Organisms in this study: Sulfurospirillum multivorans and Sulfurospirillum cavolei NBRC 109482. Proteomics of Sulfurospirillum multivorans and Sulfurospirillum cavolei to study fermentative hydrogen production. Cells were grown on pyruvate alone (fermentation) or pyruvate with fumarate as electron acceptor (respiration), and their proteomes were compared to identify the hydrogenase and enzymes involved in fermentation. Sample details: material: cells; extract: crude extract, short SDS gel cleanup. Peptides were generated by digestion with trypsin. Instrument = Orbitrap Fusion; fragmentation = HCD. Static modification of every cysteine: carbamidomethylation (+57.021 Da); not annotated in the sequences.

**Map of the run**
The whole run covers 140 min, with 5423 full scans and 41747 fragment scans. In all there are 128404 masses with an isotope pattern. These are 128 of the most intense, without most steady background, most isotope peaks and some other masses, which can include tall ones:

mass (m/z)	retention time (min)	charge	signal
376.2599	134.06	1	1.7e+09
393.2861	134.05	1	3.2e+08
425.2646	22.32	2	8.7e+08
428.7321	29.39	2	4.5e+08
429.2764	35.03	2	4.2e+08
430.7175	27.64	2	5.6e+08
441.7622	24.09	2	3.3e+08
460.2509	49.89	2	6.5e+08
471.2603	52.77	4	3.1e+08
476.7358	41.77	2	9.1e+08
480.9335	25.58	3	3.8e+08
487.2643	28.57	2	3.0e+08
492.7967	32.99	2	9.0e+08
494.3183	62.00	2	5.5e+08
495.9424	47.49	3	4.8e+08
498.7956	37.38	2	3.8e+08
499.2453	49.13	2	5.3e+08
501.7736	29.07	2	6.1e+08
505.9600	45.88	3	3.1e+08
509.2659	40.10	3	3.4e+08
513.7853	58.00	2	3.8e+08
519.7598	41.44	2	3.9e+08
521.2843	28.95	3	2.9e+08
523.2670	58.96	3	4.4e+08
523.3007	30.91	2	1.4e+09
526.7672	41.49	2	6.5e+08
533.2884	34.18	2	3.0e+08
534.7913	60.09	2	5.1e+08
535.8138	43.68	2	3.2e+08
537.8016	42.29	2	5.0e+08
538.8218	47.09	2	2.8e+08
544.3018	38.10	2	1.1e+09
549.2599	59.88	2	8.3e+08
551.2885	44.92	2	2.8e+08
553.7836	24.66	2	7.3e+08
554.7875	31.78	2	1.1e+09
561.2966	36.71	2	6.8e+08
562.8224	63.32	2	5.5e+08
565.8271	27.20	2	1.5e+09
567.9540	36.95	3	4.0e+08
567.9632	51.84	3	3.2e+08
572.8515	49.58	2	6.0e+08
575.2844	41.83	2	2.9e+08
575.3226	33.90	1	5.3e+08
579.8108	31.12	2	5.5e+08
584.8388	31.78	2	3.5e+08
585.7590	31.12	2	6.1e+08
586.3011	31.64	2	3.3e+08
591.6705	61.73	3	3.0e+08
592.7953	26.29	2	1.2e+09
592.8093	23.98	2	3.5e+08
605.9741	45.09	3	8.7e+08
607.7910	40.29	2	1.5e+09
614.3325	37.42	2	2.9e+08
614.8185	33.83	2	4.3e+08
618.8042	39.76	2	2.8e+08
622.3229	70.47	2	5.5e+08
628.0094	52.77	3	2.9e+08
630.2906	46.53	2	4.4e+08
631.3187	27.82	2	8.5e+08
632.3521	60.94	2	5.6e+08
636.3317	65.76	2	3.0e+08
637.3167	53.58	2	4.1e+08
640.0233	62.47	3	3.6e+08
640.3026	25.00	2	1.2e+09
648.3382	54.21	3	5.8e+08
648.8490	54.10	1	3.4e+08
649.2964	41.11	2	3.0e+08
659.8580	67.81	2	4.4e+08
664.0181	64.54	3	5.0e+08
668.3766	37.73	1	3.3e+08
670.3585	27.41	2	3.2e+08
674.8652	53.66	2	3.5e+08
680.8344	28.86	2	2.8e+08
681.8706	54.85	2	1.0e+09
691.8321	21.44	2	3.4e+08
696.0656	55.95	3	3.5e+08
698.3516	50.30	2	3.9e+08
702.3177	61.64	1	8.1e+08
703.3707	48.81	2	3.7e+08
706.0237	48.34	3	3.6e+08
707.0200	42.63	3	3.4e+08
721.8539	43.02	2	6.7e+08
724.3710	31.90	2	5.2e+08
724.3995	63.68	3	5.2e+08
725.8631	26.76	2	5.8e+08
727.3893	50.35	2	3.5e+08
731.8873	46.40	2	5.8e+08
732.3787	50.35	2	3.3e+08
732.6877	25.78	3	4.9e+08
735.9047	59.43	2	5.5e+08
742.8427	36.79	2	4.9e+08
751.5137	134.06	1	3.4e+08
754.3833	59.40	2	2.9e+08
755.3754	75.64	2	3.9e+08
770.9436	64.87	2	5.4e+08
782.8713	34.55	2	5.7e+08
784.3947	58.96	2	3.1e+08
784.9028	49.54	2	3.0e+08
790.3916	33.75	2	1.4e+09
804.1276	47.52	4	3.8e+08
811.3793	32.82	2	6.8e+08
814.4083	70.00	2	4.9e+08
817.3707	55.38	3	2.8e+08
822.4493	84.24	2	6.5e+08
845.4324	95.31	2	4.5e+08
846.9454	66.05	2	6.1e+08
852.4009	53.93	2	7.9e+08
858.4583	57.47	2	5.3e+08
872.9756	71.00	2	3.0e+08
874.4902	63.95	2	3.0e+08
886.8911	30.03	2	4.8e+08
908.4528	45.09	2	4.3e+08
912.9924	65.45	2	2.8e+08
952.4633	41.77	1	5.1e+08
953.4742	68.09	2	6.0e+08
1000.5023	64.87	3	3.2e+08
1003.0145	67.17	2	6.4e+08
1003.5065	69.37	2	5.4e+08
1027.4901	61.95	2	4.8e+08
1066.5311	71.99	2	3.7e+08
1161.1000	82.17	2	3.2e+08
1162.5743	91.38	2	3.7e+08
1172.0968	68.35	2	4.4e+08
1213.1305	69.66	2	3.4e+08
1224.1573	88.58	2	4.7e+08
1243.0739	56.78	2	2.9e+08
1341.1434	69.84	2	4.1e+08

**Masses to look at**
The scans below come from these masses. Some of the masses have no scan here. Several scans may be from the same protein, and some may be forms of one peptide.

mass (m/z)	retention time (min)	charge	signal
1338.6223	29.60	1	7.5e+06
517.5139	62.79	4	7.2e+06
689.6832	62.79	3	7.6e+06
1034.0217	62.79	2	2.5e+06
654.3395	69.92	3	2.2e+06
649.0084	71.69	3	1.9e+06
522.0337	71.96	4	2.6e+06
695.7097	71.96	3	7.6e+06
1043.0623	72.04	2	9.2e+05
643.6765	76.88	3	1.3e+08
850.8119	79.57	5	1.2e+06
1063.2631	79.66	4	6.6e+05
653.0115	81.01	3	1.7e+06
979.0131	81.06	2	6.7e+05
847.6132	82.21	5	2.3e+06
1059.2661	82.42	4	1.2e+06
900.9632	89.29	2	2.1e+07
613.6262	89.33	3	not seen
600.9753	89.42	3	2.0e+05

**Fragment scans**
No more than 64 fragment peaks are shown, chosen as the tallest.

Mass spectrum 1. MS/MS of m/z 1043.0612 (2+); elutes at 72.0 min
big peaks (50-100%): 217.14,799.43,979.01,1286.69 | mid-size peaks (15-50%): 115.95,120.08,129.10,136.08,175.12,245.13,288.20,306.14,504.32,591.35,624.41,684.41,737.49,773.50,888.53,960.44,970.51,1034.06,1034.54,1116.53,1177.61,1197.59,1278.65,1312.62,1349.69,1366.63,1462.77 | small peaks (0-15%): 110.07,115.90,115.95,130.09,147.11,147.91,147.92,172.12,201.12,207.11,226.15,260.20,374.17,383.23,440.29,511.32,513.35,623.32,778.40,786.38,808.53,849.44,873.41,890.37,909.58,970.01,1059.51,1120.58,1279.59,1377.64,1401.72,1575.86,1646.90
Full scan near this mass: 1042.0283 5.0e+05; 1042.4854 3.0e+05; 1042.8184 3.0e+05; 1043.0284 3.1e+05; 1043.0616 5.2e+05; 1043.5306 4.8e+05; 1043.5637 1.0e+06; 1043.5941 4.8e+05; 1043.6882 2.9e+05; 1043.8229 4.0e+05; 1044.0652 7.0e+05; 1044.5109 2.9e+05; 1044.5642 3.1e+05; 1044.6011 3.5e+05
Putative peptide: RLVLSDDWPDDLFPLRK [0.90]
From: Hydrogenase-4 component G, large subunit (hyfG, A0AA86ANG5)
Peak assignments: 120.08 (Imm-F), 129.10 (y1-H2O), 130.09 (y1-NH3), 147.11 (y1), 513.35 (y4), 684.41 (b6), 773.50 (y6), 799.43 (b7), 888.53 (y7), 970.01 (b16++), 970.51 (b16++ iso1), 1034.06 (prec-H2O++), 1034.54 (prec-NH3++), 1197.59 (b10), 1286.69 (y10), 1312.62 (b11), 1401.72 (y11)
Probably mixed in: MIEPFCEEQVGKDVVSYGVSSYGYDIR, charge 3, m/z 1043.15; its peaks: 175.12 (y1), 245.13 (b2), 288.20 (y2), 374.17 (b3), 623.32 (y5), 786.38 (y6), 873.41 (y7), 960.44 (y8), 1059.51 (y9), 1116.53 (y10), 1366.63 (y12)

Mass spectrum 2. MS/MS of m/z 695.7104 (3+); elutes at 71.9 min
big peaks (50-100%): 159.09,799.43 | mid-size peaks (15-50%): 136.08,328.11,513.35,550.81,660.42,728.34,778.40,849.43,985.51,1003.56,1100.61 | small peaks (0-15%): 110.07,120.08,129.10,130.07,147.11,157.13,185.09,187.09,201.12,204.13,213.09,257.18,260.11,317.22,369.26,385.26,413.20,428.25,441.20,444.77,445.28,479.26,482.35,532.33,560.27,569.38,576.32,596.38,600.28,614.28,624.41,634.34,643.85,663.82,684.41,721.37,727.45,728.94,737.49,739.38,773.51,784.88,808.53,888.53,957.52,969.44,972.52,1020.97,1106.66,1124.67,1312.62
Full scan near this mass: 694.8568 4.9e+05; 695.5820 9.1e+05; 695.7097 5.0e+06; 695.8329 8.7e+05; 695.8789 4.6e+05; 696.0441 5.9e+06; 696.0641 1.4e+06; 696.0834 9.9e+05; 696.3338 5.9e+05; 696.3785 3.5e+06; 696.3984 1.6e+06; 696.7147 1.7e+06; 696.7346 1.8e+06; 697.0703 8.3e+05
Same neutral mass as scan 1, in a different charge state and at about the same time. Recurring here: scan 1's b6, b7, b11, y1, y4, y6 and y7.
Putative peptide: RLVLSDDWPDDLFPLRK [0.99]
From: Hydrogenase-4 component G, large subunit (hyfG, A0AA86ANG5)
Peak assignments: 120.08 (Imm-F), 129.10 (y1-H2O), 147.11 (y1), 159.09 (Imm-W), 185.09 (PD-CO internal), 201.12 (LS internal), 213.09 (PD internal), 257.18 (y4++), 328.11 (PDD internal), 369.26 (b3), 441.20 (PDDL internal), 444.77 (y7++), 482.35 (b4), 513.35 (y4), 550.81 (y9++), 569.38 (b5), 643.85 (y10++), 660.42 (y5), 684.41 (b6), 773.51 (y6), 799.43 (b7), 888.53 (y7), 957.52 (a8), 985.51 (b8), 1003.56 (y8), 1100.61 (y9), 1312.62 (b11)

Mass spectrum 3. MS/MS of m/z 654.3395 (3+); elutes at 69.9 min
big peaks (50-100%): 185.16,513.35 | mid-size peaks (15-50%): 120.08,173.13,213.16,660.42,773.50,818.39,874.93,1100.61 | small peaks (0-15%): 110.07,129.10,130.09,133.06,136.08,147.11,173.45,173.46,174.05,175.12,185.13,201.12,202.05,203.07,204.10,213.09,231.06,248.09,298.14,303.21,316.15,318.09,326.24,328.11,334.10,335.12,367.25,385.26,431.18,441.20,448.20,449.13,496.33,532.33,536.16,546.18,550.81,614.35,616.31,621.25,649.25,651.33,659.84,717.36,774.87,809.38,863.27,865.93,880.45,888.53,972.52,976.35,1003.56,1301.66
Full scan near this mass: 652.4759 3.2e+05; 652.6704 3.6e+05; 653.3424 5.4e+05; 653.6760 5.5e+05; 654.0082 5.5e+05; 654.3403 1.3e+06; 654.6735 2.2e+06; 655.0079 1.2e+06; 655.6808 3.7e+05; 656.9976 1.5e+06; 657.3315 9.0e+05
Relative to scan 1, the neutral mass is about 124.11 Da lighter. Shared peaks include that scan's y1, y4, y6 and y7.
Putative peptide: LVLSDDW(diox)PDDLFPLRK [0.90]
From: Hydrogenase-4 component G, large subunit (hyfG, A0AA86ANG5)
Peak assignments: 120.08 (Imm-F), 129.10 (y1-H2O), 130.09 (y1-NH3), 147.11 (y1), 173.13 (LS-CO internal), 185.16 (a2), 201.12 (LS internal), 203.07 (SD internal), 213.09 (PD internal), 213.16 (b2), 231.06 (DD internal), 298.14 (LSD-H2O internal), 303.21 (y2), 316.15 (LSD internal), 318.09 (SDD internal), 326.24 (b3), 328.11 (PDD internal), 334.10 (DW(diox) internal), 367.25 (PLR internal), 431.18 (LSDD internal), 441.20 (PDDL internal), 449.13 (DDW(diox) internal), 496.33 (y4-NH3), 513.35 (y4), 536.16 (SDDW(diox) internal), 546.18 (DDW(diox)P internal), 550.81 (y9++), 651.33 (y10-NH3++), 659.84 (y10++), 660.42 (y5), 717.36 (y11++), 773.50 (y6), 774.87 (y12++), 809.38 (y13-H2O++), 818.39 (y13++), 865.93 (y14-H2O++), 874.93 (y14++), 888.53 (y7), 1003.56 (y8), 1100.61 (y9), 1301.66 (y10-NH3)

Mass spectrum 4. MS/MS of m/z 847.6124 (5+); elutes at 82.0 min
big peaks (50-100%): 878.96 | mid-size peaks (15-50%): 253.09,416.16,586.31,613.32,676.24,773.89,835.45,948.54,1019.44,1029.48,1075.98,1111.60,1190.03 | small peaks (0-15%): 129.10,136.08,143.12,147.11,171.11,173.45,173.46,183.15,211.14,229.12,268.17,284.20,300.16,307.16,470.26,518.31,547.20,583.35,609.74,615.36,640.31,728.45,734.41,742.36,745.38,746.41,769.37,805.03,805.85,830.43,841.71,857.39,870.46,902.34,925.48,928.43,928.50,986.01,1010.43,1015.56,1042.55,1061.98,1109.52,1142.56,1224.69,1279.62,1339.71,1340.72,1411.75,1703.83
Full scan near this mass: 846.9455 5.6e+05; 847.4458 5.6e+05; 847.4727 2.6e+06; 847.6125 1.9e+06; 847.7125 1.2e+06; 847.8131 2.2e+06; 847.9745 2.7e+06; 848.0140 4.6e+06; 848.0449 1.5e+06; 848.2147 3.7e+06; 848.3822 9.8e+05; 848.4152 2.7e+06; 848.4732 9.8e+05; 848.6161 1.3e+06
Putative peptide: DHYMEPEYEFLRPEGSGIIDVPLGPLHITADEPGHFR [0.99]
From: Hydrogenase-4 component G, large subunit (hyfG, A0AA86ANG5)
Peak assignments: 136.08 (Imm-Y), 143.12 (GI-CO internal), 171.11 (GI internal), 183.15 (PL-CO internal), 211.14 (PL internal), 229.12 (ID internal), 253.09 (b2), 268.17 (PLG internal), 284.20 (GII internal), 307.16 (y5++), 416.16 (b3), 547.20 (b4), 586.31 (y16+++), 613.32 (y5), 615.36 (PLGPLH internal), 640.31 (y11++), 676.24 (b5), 742.36 (y6), 745.38 (y13++), 773.89 (y14++), 805.85 (b12++), 830.43 (y15++), 857.39 (y7), 878.96 (y16++), 902.34 (b7), 928.43 (y8), 928.50 (y17++), 986.01 (y18++), 1010.43 (b17-H2O++), 1019.44 (b17++), 1029.48 (y9), 1042.55 (y19++), 1075.98 (b18++), 1142.56 (y10), 1190.03 (b20++), 1279.62 (y11)

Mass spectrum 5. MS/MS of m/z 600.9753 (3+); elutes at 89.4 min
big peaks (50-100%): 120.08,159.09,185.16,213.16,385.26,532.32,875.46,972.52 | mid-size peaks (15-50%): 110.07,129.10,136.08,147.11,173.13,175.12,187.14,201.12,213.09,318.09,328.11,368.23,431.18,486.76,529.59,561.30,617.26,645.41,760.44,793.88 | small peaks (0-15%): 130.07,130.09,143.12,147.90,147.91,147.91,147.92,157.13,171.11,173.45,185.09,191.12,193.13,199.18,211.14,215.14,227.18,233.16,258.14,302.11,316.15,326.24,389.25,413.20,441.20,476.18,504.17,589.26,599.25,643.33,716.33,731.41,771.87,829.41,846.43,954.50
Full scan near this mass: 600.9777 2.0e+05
Putative peptide: LVLSDDWPDDLFPLR [0.99]
From: Hydrogenase-4 component G, large subunit (hyfG, A0AA86ANG5)
Peak assignments: 120.08 (Imm-F), 159.09 (Imm-W), 173.13 (LS-CO internal), 175.12 (y1), 185.09 (PD-CO internal), 185.16 (a2), 193.13 (y3++), 201.12 (LS internal), 211.14 (PL internal), 213.09 (PD internal), 213.16 (b2), 302.11 (DW internal), 316.15 (LSD internal), 318.09 (SDD internal), 326.24 (b3), 328.11 (PDD internal), 368.23 (y3-NH3), 385.26 (y3), 431.18 (LSDD internal), 441.20 (PDDL internal), 486.76 (y8++), 504.17 (SDDW internal), 532.32 (y4), 643.33 (b6), 645.41 (y5), 760.44 (y6), 829.41 (b7), 875.46 (y7), 954.50 (y8-H2O), 972.52 (y8)

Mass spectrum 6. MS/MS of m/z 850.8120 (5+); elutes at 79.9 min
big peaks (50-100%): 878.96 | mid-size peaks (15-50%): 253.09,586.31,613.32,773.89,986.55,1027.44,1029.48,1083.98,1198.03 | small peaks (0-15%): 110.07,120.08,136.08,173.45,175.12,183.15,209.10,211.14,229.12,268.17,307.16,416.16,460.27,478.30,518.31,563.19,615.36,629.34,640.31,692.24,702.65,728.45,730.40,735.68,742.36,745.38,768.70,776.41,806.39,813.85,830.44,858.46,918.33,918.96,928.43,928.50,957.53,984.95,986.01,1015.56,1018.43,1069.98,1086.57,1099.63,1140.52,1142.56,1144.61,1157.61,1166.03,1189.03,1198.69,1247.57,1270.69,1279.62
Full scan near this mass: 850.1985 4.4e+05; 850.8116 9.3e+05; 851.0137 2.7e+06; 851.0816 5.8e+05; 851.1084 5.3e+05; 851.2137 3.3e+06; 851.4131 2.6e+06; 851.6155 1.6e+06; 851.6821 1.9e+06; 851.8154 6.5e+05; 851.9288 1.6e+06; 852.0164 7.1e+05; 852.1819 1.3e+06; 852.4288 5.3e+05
Against scan 4, the neutral mass is about 16.00 Da heavier. Recurring here: scan 4's y11++, y13++, y14++, y15++, y16++, y16+++, y17++ and y18++. Moved by the same mass, divided by the ion's charge: that scan's b4 to 563.19, b5 to 692.24, b7 to 918.33, b12++ to 813.85, b17++ to 1027.44.
Putative peptide: DHYM(ox)EPEYEFLRPEGSGIIDVPLGPLHITADEPGHFR [0.99]
From: Hydrogenase-4 component G, large subunit (hyfG, A0AA86ANG5)
Peak assignments: 110.07 (Imm-H), 120.08 (Imm-F), 136.08 (Imm-Y), 175.12 (y1), 183.15 (PL-CO internal), 211.14 (PL internal), 229.12 (ID internal), 253.09 (b2), 268.17 (PLG internal), 307.16 (y5++), 416.16 (b3), 478.30 (PLGPL internal), 563.19 (b4), 586.31 (y16+++), 613.32 (y5), 615.36 (PLGPLH internal), 640.31 (y11++), 692.24 (b5), 742.36 (y6), 745.38 (y13++), 773.89 (y14++), 813.85 (b12++), 830.44 (y15++), 878.96 (y16++), 918.33 (b7), 928.43 (y8), 928.50 (y17++), 986.01 (y18++), 1018.43 (b17-H2O++), 1027.44 (b17++), 1029.48 (y9), 1083.98 (b18++), 1140.52 (b19++), 1142.56 (y10), 1189.03 (b20-H2O++), 1198.03 (b20++), 1247.57 (b21++), 1279.62 (y11)
Probably mixed in: TICSICSAGCGIIAEVQNGVWVR, charge 3, m/z 850.75; its peaks: 460.27 (y3), 730.40 (y6), 858.46 (y7), 957.53 (y8), 1086.57 (y9), 1157.61 (y10), 1270.69 (y11)

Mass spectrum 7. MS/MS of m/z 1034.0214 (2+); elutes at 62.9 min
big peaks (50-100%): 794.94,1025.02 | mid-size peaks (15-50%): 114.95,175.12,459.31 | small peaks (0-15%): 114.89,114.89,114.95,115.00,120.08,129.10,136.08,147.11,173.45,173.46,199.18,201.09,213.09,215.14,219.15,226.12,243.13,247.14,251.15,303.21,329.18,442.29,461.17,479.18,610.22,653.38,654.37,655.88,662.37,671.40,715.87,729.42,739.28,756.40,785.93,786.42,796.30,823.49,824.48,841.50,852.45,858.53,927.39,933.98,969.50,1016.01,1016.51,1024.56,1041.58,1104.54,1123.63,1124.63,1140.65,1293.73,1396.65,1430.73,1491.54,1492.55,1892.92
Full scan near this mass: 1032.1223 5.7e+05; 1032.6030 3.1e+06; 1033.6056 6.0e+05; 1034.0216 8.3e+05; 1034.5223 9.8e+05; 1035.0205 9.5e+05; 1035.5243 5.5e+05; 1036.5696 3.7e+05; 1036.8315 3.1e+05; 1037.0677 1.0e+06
Putative peptide: EAYDMFGLVAEGLPDKRR [0.99]
From: Hydrogenase-4 component G, large subunit (hyfG, A0AA86ANG5)
Peak assignments: 120.08 (Imm-F), 136.08 (Imm-Y), 175.12 (y1), 201.09 (b2), 213.09 (PD internal), 442.29 (y3-NH3), 459.31 (y3), 461.17 (b4-H2O), 479.18 (b4), 610.22 (b5), 653.38 (y5-H2O), 654.37 (y5-NH3), 655.88 (y12++), 671.40 (y5), 729.42 (y13++), 739.28 (b6-H2O), 785.93 (y14-H2O++), 786.42 (y14-NH3++), 794.94 (y14++), 796.30 (b7-H2O), 823.49 (y7-H2O), 824.48 (y7-NH3), 841.50 (y7), 852.45 (y15++), 927.39 (b8), 933.98 (y16++), 969.50 (y17++), 1024.56 (y9-NH3), 1025.02 (prec-H2O++), 1041.58 (y9), 1123.63 (y10-NH3), 1124.63 (y10-NH3 iso1), 1140.65 (y10), 1293.73 (y12-NH3), 1396.65 (b13), 1892.92 (b17)

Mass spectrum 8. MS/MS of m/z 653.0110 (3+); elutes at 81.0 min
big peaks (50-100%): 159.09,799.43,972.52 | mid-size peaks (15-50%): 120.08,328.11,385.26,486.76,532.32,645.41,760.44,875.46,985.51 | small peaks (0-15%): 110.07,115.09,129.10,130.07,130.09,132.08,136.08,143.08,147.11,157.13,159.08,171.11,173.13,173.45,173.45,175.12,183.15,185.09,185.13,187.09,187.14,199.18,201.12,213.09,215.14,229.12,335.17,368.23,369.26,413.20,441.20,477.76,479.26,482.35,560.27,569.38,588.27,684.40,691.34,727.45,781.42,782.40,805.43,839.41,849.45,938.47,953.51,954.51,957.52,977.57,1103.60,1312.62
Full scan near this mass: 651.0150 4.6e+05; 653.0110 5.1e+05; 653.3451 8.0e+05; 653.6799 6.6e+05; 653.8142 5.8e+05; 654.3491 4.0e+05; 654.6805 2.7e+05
Compared with scan 1, the neutral mass is about 128.10 Da lighter. Recurring here: that scan's b6, b7 and b11. Shifted by that mass: that scan's y4 to 385.26 (y3 here), y6 to 645.41 (y5 here), y7 to 760.44 (y6 here).
Putative peptide: RLVLSDDWPDDLFPLR [0.99]
From: Hydrogenase-4 component G, large subunit (hyfG, A0AA86ANG5)
Peak assignments: 120.08 (Imm-F), 159.09 (Imm-W), 173.13 (LS-CO internal), 175.12 (y1), 185.09 (PD-CO internal), 201.12 (LS internal), 213.09 (PD internal), 229.12 (DL internal), 328.11 (PDD internal), 368.23 (y3-NH3), 369.26 (b3), 385.26 (y3), 441.20 (PDDL internal), 477.76 (y8-H2O++), 482.35 (b4), 486.76 (y8++), 532.32 (y4), 569.38 (b5), 588.27 (PDDLF internal), 645.41 (y5), 684.40 (b6), 760.44 (y6), 781.42 (b7-H2O), 782.40 (b7-NH3), 799.43 (b7), 875.46 (y7), 954.51 (y8-H2O), 957.52 (a8), 972.52 (y8), 985.51 (b8), 1312.62 (b11)

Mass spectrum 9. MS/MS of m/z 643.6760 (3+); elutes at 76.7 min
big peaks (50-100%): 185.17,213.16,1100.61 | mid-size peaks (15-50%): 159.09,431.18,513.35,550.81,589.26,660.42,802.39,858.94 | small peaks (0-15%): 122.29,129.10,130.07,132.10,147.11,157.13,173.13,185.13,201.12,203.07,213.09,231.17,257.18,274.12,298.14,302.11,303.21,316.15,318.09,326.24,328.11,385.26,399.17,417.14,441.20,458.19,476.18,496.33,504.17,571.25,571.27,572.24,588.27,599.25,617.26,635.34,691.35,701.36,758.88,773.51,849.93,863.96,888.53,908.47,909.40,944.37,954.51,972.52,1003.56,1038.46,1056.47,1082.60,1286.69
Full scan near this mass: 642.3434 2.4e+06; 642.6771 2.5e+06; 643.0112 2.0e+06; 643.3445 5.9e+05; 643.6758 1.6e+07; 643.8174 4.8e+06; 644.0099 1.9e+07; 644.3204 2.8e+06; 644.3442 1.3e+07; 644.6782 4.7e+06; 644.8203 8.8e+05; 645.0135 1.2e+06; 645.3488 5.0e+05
Relative to scan 3, the neutral mass is about 31.99 Da lighter. Recurring here: that scan's y2, y4, y5, y6, y7, y8, y9 and y9++. Moved by the same mass, divided by the ion's charge: scan 3's y11++ to 701.36, y12++ to 758.88, y13++ to 802.39, y14++ to 858.94.
Putative peptide: LVLSDDWPDDLFPLRK [0.99]
From: Hydrogenase-4 component G, large subunit (hyfG, A0AA86ANG5)
Peak assignments: 129.10 (y1-H2O), 147.11 (y1), 159.09 (Imm-W), 173.13 (LS-CO internal), 185.17 (a2), 201.12 (LS internal), 203.07 (SD internal), 213.09 (PD internal), 213.16 (b2), 257.18 (y4++), 274.12 (DW-CO internal), 298.14 (LSD-H2O internal), 302.11 (DW internal), 303.21 (y2), 316.15 (LSD internal), 318.09 (SDD internal), 326.24 (b3), 328.11 (PDD internal), 399.17 (DWP internal), 417.14 (DDW internal), 431.18 (LSDD internal), 441.20 (PDDL internal), 496.33 (y4-NH3), 504.17 (SDDW internal), 513.35 (y4), 550.81 (y9++), 588.27 (PDDLF internal), 635.34 (y10-NH3++), 660.42 (y5), 701.36 (y11++), 758.88 (y12++), 773.51 (y6), 802.39 (y13++), 849.93 (y14-H2O++), 858.94 (y14++), 888.53 (y7), 908.47 (y15++), 1003.56 (y8), 1082.60 (y9-H2O), 1100.61 (y9), 1286.69 (y10)

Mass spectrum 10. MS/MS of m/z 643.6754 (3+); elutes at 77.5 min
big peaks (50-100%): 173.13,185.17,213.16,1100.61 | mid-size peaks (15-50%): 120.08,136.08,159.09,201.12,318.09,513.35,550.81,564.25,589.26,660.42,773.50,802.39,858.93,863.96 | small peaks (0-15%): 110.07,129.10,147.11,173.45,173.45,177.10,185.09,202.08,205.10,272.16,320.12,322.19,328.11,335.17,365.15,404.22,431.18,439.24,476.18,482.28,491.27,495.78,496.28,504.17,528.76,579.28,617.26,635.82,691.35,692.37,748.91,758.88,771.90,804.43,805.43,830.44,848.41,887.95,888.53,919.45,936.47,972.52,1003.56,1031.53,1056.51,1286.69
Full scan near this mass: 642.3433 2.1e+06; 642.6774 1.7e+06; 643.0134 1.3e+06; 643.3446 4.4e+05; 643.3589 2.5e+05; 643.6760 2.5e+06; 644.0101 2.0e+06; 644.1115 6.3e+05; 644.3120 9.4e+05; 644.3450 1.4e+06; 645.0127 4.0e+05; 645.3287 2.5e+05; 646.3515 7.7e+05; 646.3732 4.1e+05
The same precursor as scan 9. Recurring here: scan 9's y7, y8, y9, y9++, y10, y12++, y13++ and y14++.
Putative peptide: LVLSDDWPDDLFPLRK [0.99]
From: Hydrogenase-4 component G, large subunit (hyfG, A0AA86ANG5)
Peak assignments: 120.08 (Imm-F), 129.10 (y1-H2O), 147.11 (y1), 159.09 (Imm-W), 173.13 (LS-CO internal), 185.17 (a2), 201.12 (LS internal), 213.16 (b2), 318.09 (SDD internal), 328.11 (PDD internal), 431.18 (LSDD internal), 504.17 (SDDW internal), 513.35 (y4), 550.81 (y9++), 660.42 (y5), 758.88 (y12++), 773.50 (y6), 802.39 (y13++), 858.93 (y14++), 888.53 (y7), 1003.56 (y8), 1100.61 (y9), 1286.69 (y10)

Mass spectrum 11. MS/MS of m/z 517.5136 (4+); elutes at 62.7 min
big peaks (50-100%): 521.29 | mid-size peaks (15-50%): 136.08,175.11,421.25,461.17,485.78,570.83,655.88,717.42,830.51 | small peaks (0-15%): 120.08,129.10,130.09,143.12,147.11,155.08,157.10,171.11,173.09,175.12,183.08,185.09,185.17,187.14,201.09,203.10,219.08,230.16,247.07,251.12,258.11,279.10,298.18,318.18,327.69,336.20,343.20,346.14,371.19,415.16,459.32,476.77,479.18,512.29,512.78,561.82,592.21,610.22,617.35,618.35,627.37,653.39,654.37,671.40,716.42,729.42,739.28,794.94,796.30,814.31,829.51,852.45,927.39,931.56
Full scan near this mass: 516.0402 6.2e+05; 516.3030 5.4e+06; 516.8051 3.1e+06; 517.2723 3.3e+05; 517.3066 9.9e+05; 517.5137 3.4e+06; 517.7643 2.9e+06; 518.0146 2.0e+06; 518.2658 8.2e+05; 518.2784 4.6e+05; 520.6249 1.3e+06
The same neutral mass as scan 7, in a different charge state and at about the same time. Recurring here: scan 7's b8, y1, y3, y5, y12++, y13++, y14++ and y15++.
Putative peptide: EAYDMFGLVAEGLPDKRR [0.99]
From: Hydrogenase-4 component G, large subunit (hyfG, A0AA86ANG5)
Peak assignments: 120.08 (Imm-F), 136.08 (Imm-Y), 143.12 (GL-CO internal), 171.11 (GL internal), 173.09 (a2), 175.12 (y1), 183.08 (b2-H2O), 201.09 (b2), 219.08 (DM-CO internal), 230.16 (y3++), 247.07 (DM internal), 258.11 (AEG internal), 279.10 (YD internal), 318.18 (FGL internal), 327.69 (y5-NH3++), 336.20 (y5++), 346.14 (b3-H2O), 371.19 (AEGL internal), 421.25 (y7++), 459.32 (y3), 461.17 (b4-H2O), 476.77 (y8-H2O++), 479.18 (b4), 485.78 (y8++), 512.29 (y9-H2O++), 512.78 (y9-NH3++), 521.29 (y9++), 561.82 (y10-H2O++), 570.83 (y10++), 592.21 (b5-H2O), 610.22 (b5), 627.37 (y11++), 653.39 (y5-H2O), 654.37 (y5-NH3), 655.88 (y12++), 671.40 (y5), 729.42 (y13++), 739.28 (b6-H2O), 794.94 (y14++), 796.30 (b7-H2O), 814.31 (b7), 852.45 (y15++), 927.39 (b8)

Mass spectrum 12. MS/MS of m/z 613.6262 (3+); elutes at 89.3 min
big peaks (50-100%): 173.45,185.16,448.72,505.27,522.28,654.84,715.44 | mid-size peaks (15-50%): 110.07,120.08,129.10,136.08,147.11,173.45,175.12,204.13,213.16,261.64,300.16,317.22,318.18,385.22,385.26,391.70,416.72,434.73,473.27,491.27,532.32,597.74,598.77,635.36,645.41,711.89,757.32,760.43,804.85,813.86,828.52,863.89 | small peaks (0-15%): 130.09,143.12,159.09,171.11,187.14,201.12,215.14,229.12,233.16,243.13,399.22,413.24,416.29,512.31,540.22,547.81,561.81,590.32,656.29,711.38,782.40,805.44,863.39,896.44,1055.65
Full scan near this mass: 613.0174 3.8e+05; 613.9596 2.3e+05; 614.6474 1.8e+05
Compared with scan 5, this peptide measures about 37.95 Da heavier. Shared peaks include that scan's b2, y1, y3, y4, y5 and y6.
Putative peptide: LVLSDDWPDDLFPLR with a calcium ion in place of two protons (+37.947 Da) (unlocalised) [0.90]
From: Hydrogenase-4 component G, large subunit (hyfG, A0AA86ANG5)
Peak assignments: 120.08 (Imm-F), 159.09 (Imm-W), 175.12 (y1), 185.16 (a2), 213.16 (b2), 385.26 (y3), 532.32 (y4), 645.41 (y5), 656.29 (y10++), 757.32 (y12++), 760.43 (y6), 804.85 (y13-H2O++), 813.86 (y13++), 863.39 (y14++), 863.89 (y14++ iso1)

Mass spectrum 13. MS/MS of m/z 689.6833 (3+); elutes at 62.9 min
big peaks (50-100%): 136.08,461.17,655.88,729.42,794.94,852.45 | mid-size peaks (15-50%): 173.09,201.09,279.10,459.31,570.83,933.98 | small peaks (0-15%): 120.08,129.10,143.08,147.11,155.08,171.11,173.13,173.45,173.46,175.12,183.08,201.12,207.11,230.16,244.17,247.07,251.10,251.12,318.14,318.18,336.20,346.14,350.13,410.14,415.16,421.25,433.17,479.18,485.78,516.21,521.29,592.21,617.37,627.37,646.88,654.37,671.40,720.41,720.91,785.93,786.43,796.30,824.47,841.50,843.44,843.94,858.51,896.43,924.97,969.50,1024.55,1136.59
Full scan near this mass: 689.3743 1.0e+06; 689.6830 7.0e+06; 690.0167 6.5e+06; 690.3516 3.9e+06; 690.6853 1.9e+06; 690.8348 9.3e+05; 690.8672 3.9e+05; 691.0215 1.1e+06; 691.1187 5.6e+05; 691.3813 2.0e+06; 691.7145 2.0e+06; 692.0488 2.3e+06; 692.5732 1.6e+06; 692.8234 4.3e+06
The same neutral mass as scan 7, at another charge and at about the same time. Recurring here: scan 7's y5, y7, y12++, y13++, y14++, y15++, y16++ and y17++.
Putative peptide: EAYDMFGLVAEGLPDKRR [0.99]
From: Hydrogenase-4 component G, large subunit (hyfG, A0AA86ANG5)
Peak assignments: 120.08 (Imm-F), 136.08 (Imm-Y), 171.11 (GL internal), 173.09 (a2), 175.12 (y1), 183.08 (b2-H2O), 201.09 (b2), 230.16 (y3++), 247.07 (DM internal), 251.10 (YD-CO internal), 279.10 (YD internal), 318.18 (FGL internal), 336.20 (y5++), 346.14 (b3-H2O), 350.13 (AYD internal), 410.14 (YDM internal), 421.25 (y7++), 459.31 (y3), 461.17 (b4-H2O), 479.18 (b4), 485.78 (y8++), 521.29 (y9++), 570.83 (y10++), 592.21 (b5-H2O), 627.37 (y11++), 646.88 (y12-H2O++), 654.37 (y5-NH3), 655.88 (y12++), 671.40 (y5), 720.41 (y13-H2O++), 720.91 (y13-NH3++), 729.42 (y13++), 785.93 (y14-H2O++), 786.43 (y14-NH3++), 794.94 (y14++), 796.30 (b7-H2O), 824.47 (y7-NH3), 841.50 (y7), 843.44 (y15-H2O++), 843.94 (y15-NH3++), 852.45 (y15++), 924.97 (y16-H2O++), 933.98 (y16++), 969.50 (y17++), 1024.55 (y9-NH3)

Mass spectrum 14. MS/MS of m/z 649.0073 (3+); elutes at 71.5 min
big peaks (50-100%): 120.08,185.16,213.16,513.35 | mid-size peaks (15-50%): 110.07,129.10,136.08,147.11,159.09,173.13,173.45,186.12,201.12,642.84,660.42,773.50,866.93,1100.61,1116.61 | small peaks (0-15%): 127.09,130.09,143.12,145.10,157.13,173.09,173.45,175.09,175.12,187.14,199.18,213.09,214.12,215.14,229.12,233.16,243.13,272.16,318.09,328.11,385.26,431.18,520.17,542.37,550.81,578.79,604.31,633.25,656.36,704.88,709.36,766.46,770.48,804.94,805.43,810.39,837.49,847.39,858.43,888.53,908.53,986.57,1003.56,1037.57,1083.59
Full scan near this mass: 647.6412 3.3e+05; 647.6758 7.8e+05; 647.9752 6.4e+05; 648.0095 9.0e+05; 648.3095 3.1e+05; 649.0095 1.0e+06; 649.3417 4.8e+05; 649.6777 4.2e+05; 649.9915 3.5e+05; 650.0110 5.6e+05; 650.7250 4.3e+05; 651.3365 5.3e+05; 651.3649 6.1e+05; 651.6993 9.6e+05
Against scan 9, the neutral mass is about 15.99 Da heavier. Shared peaks include scan 9's y1, y4, y5, y6, y7, y8, y9 and y9++. Shifted by that mass, divided by the ion's charge: scan 9's y11++ to 709.36, y13++ to 810.39, y14++ to 866.93.
Putative peptide: LVLSDDW(ox)PDDLFPLRK [0.75] or another sequence or form [0.25]
From: Hydrogenase-4 component G, large subunit (hyfG, A0AA86ANG5), if the peptide is right
Peak assignments: 120.08 (Imm-F), 129.10 (y1-H2O), 130.09 (y1-NH3), 147.11 (y1), 159.09 (Imm-W), 173.13 (LS-CO internal), 185.16 (a2), 201.12 (LS internal), 213.09 (PD internal), 213.16 (b2), 229.12 (DL internal), 318.09 (SDD internal), 328.11 (PDD internal), 431.18 (LSDD internal), 513.35 (y4), 520.17 (SDDW(ox) internal), 550.81 (y9++), 642.84 (y10-H2O++), 660.42 (y5), 709.36 (y11++), 773.50 (y6), 810.39 (y13++), 866.93 (y14++), 888.53 (y7), 1003.56 (y8), 1083.59 (y9-NH3), 1100.61 (y9)

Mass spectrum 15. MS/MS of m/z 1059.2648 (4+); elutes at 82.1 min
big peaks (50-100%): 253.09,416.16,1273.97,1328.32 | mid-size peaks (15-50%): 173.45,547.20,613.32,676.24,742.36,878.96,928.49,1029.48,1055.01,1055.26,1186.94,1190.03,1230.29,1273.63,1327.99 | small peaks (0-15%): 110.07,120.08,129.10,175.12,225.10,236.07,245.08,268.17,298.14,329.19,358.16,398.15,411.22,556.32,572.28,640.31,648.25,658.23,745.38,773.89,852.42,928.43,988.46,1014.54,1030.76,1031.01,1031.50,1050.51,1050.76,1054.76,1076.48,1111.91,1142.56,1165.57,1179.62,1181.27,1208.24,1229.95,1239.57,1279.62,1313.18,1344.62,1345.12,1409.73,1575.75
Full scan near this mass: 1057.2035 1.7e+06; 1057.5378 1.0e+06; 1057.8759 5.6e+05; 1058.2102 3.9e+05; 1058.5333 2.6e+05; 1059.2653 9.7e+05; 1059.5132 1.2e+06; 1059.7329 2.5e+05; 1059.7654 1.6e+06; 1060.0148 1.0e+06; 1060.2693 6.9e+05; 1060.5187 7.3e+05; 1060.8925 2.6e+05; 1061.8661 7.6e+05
The same neutral mass as scan 4, at another charge and at about the same time. The peaks in common include that scan's y9, y10, y11, y11++, y13++, y14++, y16++ and y17++.
Putative peptide: DHYMEPEYEFLRPEGSGIIDVPLGPLHITADEPGHFR [0.90]
From: Hydrogenase-4 component G, large subunit (hyfG, A0AA86ANG5)
Peak assignments: 110.07 (Imm-H), 120.08 (Imm-F), 175.12 (y1), 225.10 (a2), 245.08 (DE internal), 253.09 (b2), 268.17 (PLG internal), 398.15 (b3-H2O), 416.16 (b3), 547.20 (b4), 613.32 (y5), 640.31 (y11++), 648.25 (a5), 658.23 (b5-H2O), 676.24 (b5), 742.36 (y6), 745.38 (y13++), 773.89 (y14++), 878.96 (y16++), 928.43 (y8), 928.49 (y17++), 1029.48 (y9), 1031.50 (b27+++), 1054.76 (prec-H2O++++), 1055.01 (prec-NH3++++), 1055.26 (prec-NH3++++ iso1), 1142.56 (y10), 1186.94 (y32+++), 1190.03 (b20++), 1229.95 (y33+++), 1230.29 (y33+++ iso1), 1239.57 (b21++), 1273.63 (y34+++), 1273.97 (y34+++ iso1), 1279.62 (y11), 1327.99 (y35+++), 1328.32 (y35+++ iso1)

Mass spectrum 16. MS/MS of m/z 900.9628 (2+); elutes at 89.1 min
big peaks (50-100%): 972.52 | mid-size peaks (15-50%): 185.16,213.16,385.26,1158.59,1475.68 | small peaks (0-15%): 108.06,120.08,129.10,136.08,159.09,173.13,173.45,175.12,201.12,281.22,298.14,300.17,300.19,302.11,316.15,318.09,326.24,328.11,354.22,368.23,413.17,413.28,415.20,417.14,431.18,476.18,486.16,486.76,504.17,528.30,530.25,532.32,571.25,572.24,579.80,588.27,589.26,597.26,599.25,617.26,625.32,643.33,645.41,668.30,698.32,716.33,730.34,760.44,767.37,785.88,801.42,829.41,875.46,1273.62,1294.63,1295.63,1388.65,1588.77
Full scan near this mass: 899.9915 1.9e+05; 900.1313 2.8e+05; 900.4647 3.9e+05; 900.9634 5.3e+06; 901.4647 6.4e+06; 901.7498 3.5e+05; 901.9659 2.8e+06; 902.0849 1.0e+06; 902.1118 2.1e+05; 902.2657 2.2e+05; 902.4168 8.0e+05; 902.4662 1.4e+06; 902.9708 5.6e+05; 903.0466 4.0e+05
The same neutral mass as scan 5, in a different charge state and at about the same time. The peaks in common include that scan's y1, y3, y4, y5, y6, y7, y8 and y8++.
Putative peptide: LVLSDDWPDDLFPLR [0.99]
From: Hydrogenase-4 component G, large subunit (hyfG, A0AA86ANG5)
Peak assignments: 120.08 (Imm-F), 159.09 (Imm-W), 173.13 (LS-CO internal), 175.12 (y1), 185.16 (a2), 201.12 (LS internal), 213.16 (b2), 298.14 (LSD-H2O internal), 300.19 (VLS internal), 302.11 (DW internal), 316.15 (LSD internal), 318.09 (SDD internal), 326.24 (b3), 328.11 (PDD internal), 368.23 (y3-NH3), 385.26 (y3), 413.28 (b4), 417.14 (DDW internal), 431.18 (LSDD internal), 486.76 (y8++), 504.17 (SDDW internal), 528.30 (b5), 532.32 (y4), 579.80 (y9++), 588.27 (PDDLF internal), 625.32 (b6-H2O), 643.33 (b6), 645.41 (y5), 760.44 (y6), 785.88 (y13-H2O++), 801.42 (a7), 829.41 (b7), 875.46 (y7), 972.52 (y8), 1158.59 (y9), 1273.62 (y10), 1388.65 (y11), 1475.68 (y12), 1588.77 (y13)

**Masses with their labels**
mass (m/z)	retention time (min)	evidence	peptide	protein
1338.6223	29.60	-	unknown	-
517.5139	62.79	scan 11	EAYDMFGLVAEGLPDKRR	hyfG
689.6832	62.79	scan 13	EAYDMFGLVAEGLPDKRR	hyfG
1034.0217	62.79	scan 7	EAYDMFGLVAEGLPDKRR	hyfG
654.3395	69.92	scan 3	LVLSDDW(diox)PDDLFPLRK	hyfG
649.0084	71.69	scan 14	LVLSDDW(ox)PDDLFPLRK (uncertain)	hyfG, if the peptide is right
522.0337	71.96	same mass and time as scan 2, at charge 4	RLVLSDDWPDDLFPLRK	hyfG
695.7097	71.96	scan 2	RLVLSDDWPDDLFPLRK	hyfG
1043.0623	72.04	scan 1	RLVLSDDWPDDLFPLRK	hyfG
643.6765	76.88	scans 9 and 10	LVLSDDWPDDLFPLRK	hyfG
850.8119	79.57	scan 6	DHYM(ox)EPEYEFLRPEGSGIIDVPLGPLHITADEPGHFR	hyfG
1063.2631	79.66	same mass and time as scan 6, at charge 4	DHYM(ox)EPEYEFLRPEGSGIIDVPLGPLHITADEPGHFR	hyfG
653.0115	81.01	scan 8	RLVLSDDWPDDLFPLR	hyfG
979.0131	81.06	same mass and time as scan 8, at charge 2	RLVLSDDWPDDLFPLR	hyfG
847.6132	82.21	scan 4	DHYMEPEYEFLRPEGSGIIDVPLGPLHITADEPGHFR	hyfG
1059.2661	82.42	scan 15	DHYMEPEYEFLRPEGSGIIDVPLGPLHITADEPGHFR	hyfG
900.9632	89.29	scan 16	LVLSDDWPDDLFPLR	hyfG
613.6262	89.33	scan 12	LVLSDDWPDDLFPLR with a calcium ion in place of two protons (+37.947 Da); the site is not settled	hyfG
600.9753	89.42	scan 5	LVLSDDWPDDLFPLR	hyfG

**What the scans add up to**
- Scans 1, 2, 3, 4, 5, 6, 7, 8, 9, 10, 11, 12, 13, 15 and 16: 6 peptides of Hydrogenase-4 component G, large subunit (hyfG, A0AA86ANG5). These scans cover residues 122-155 and 168-204 of its 579 residues. Scan 14 may belong here too.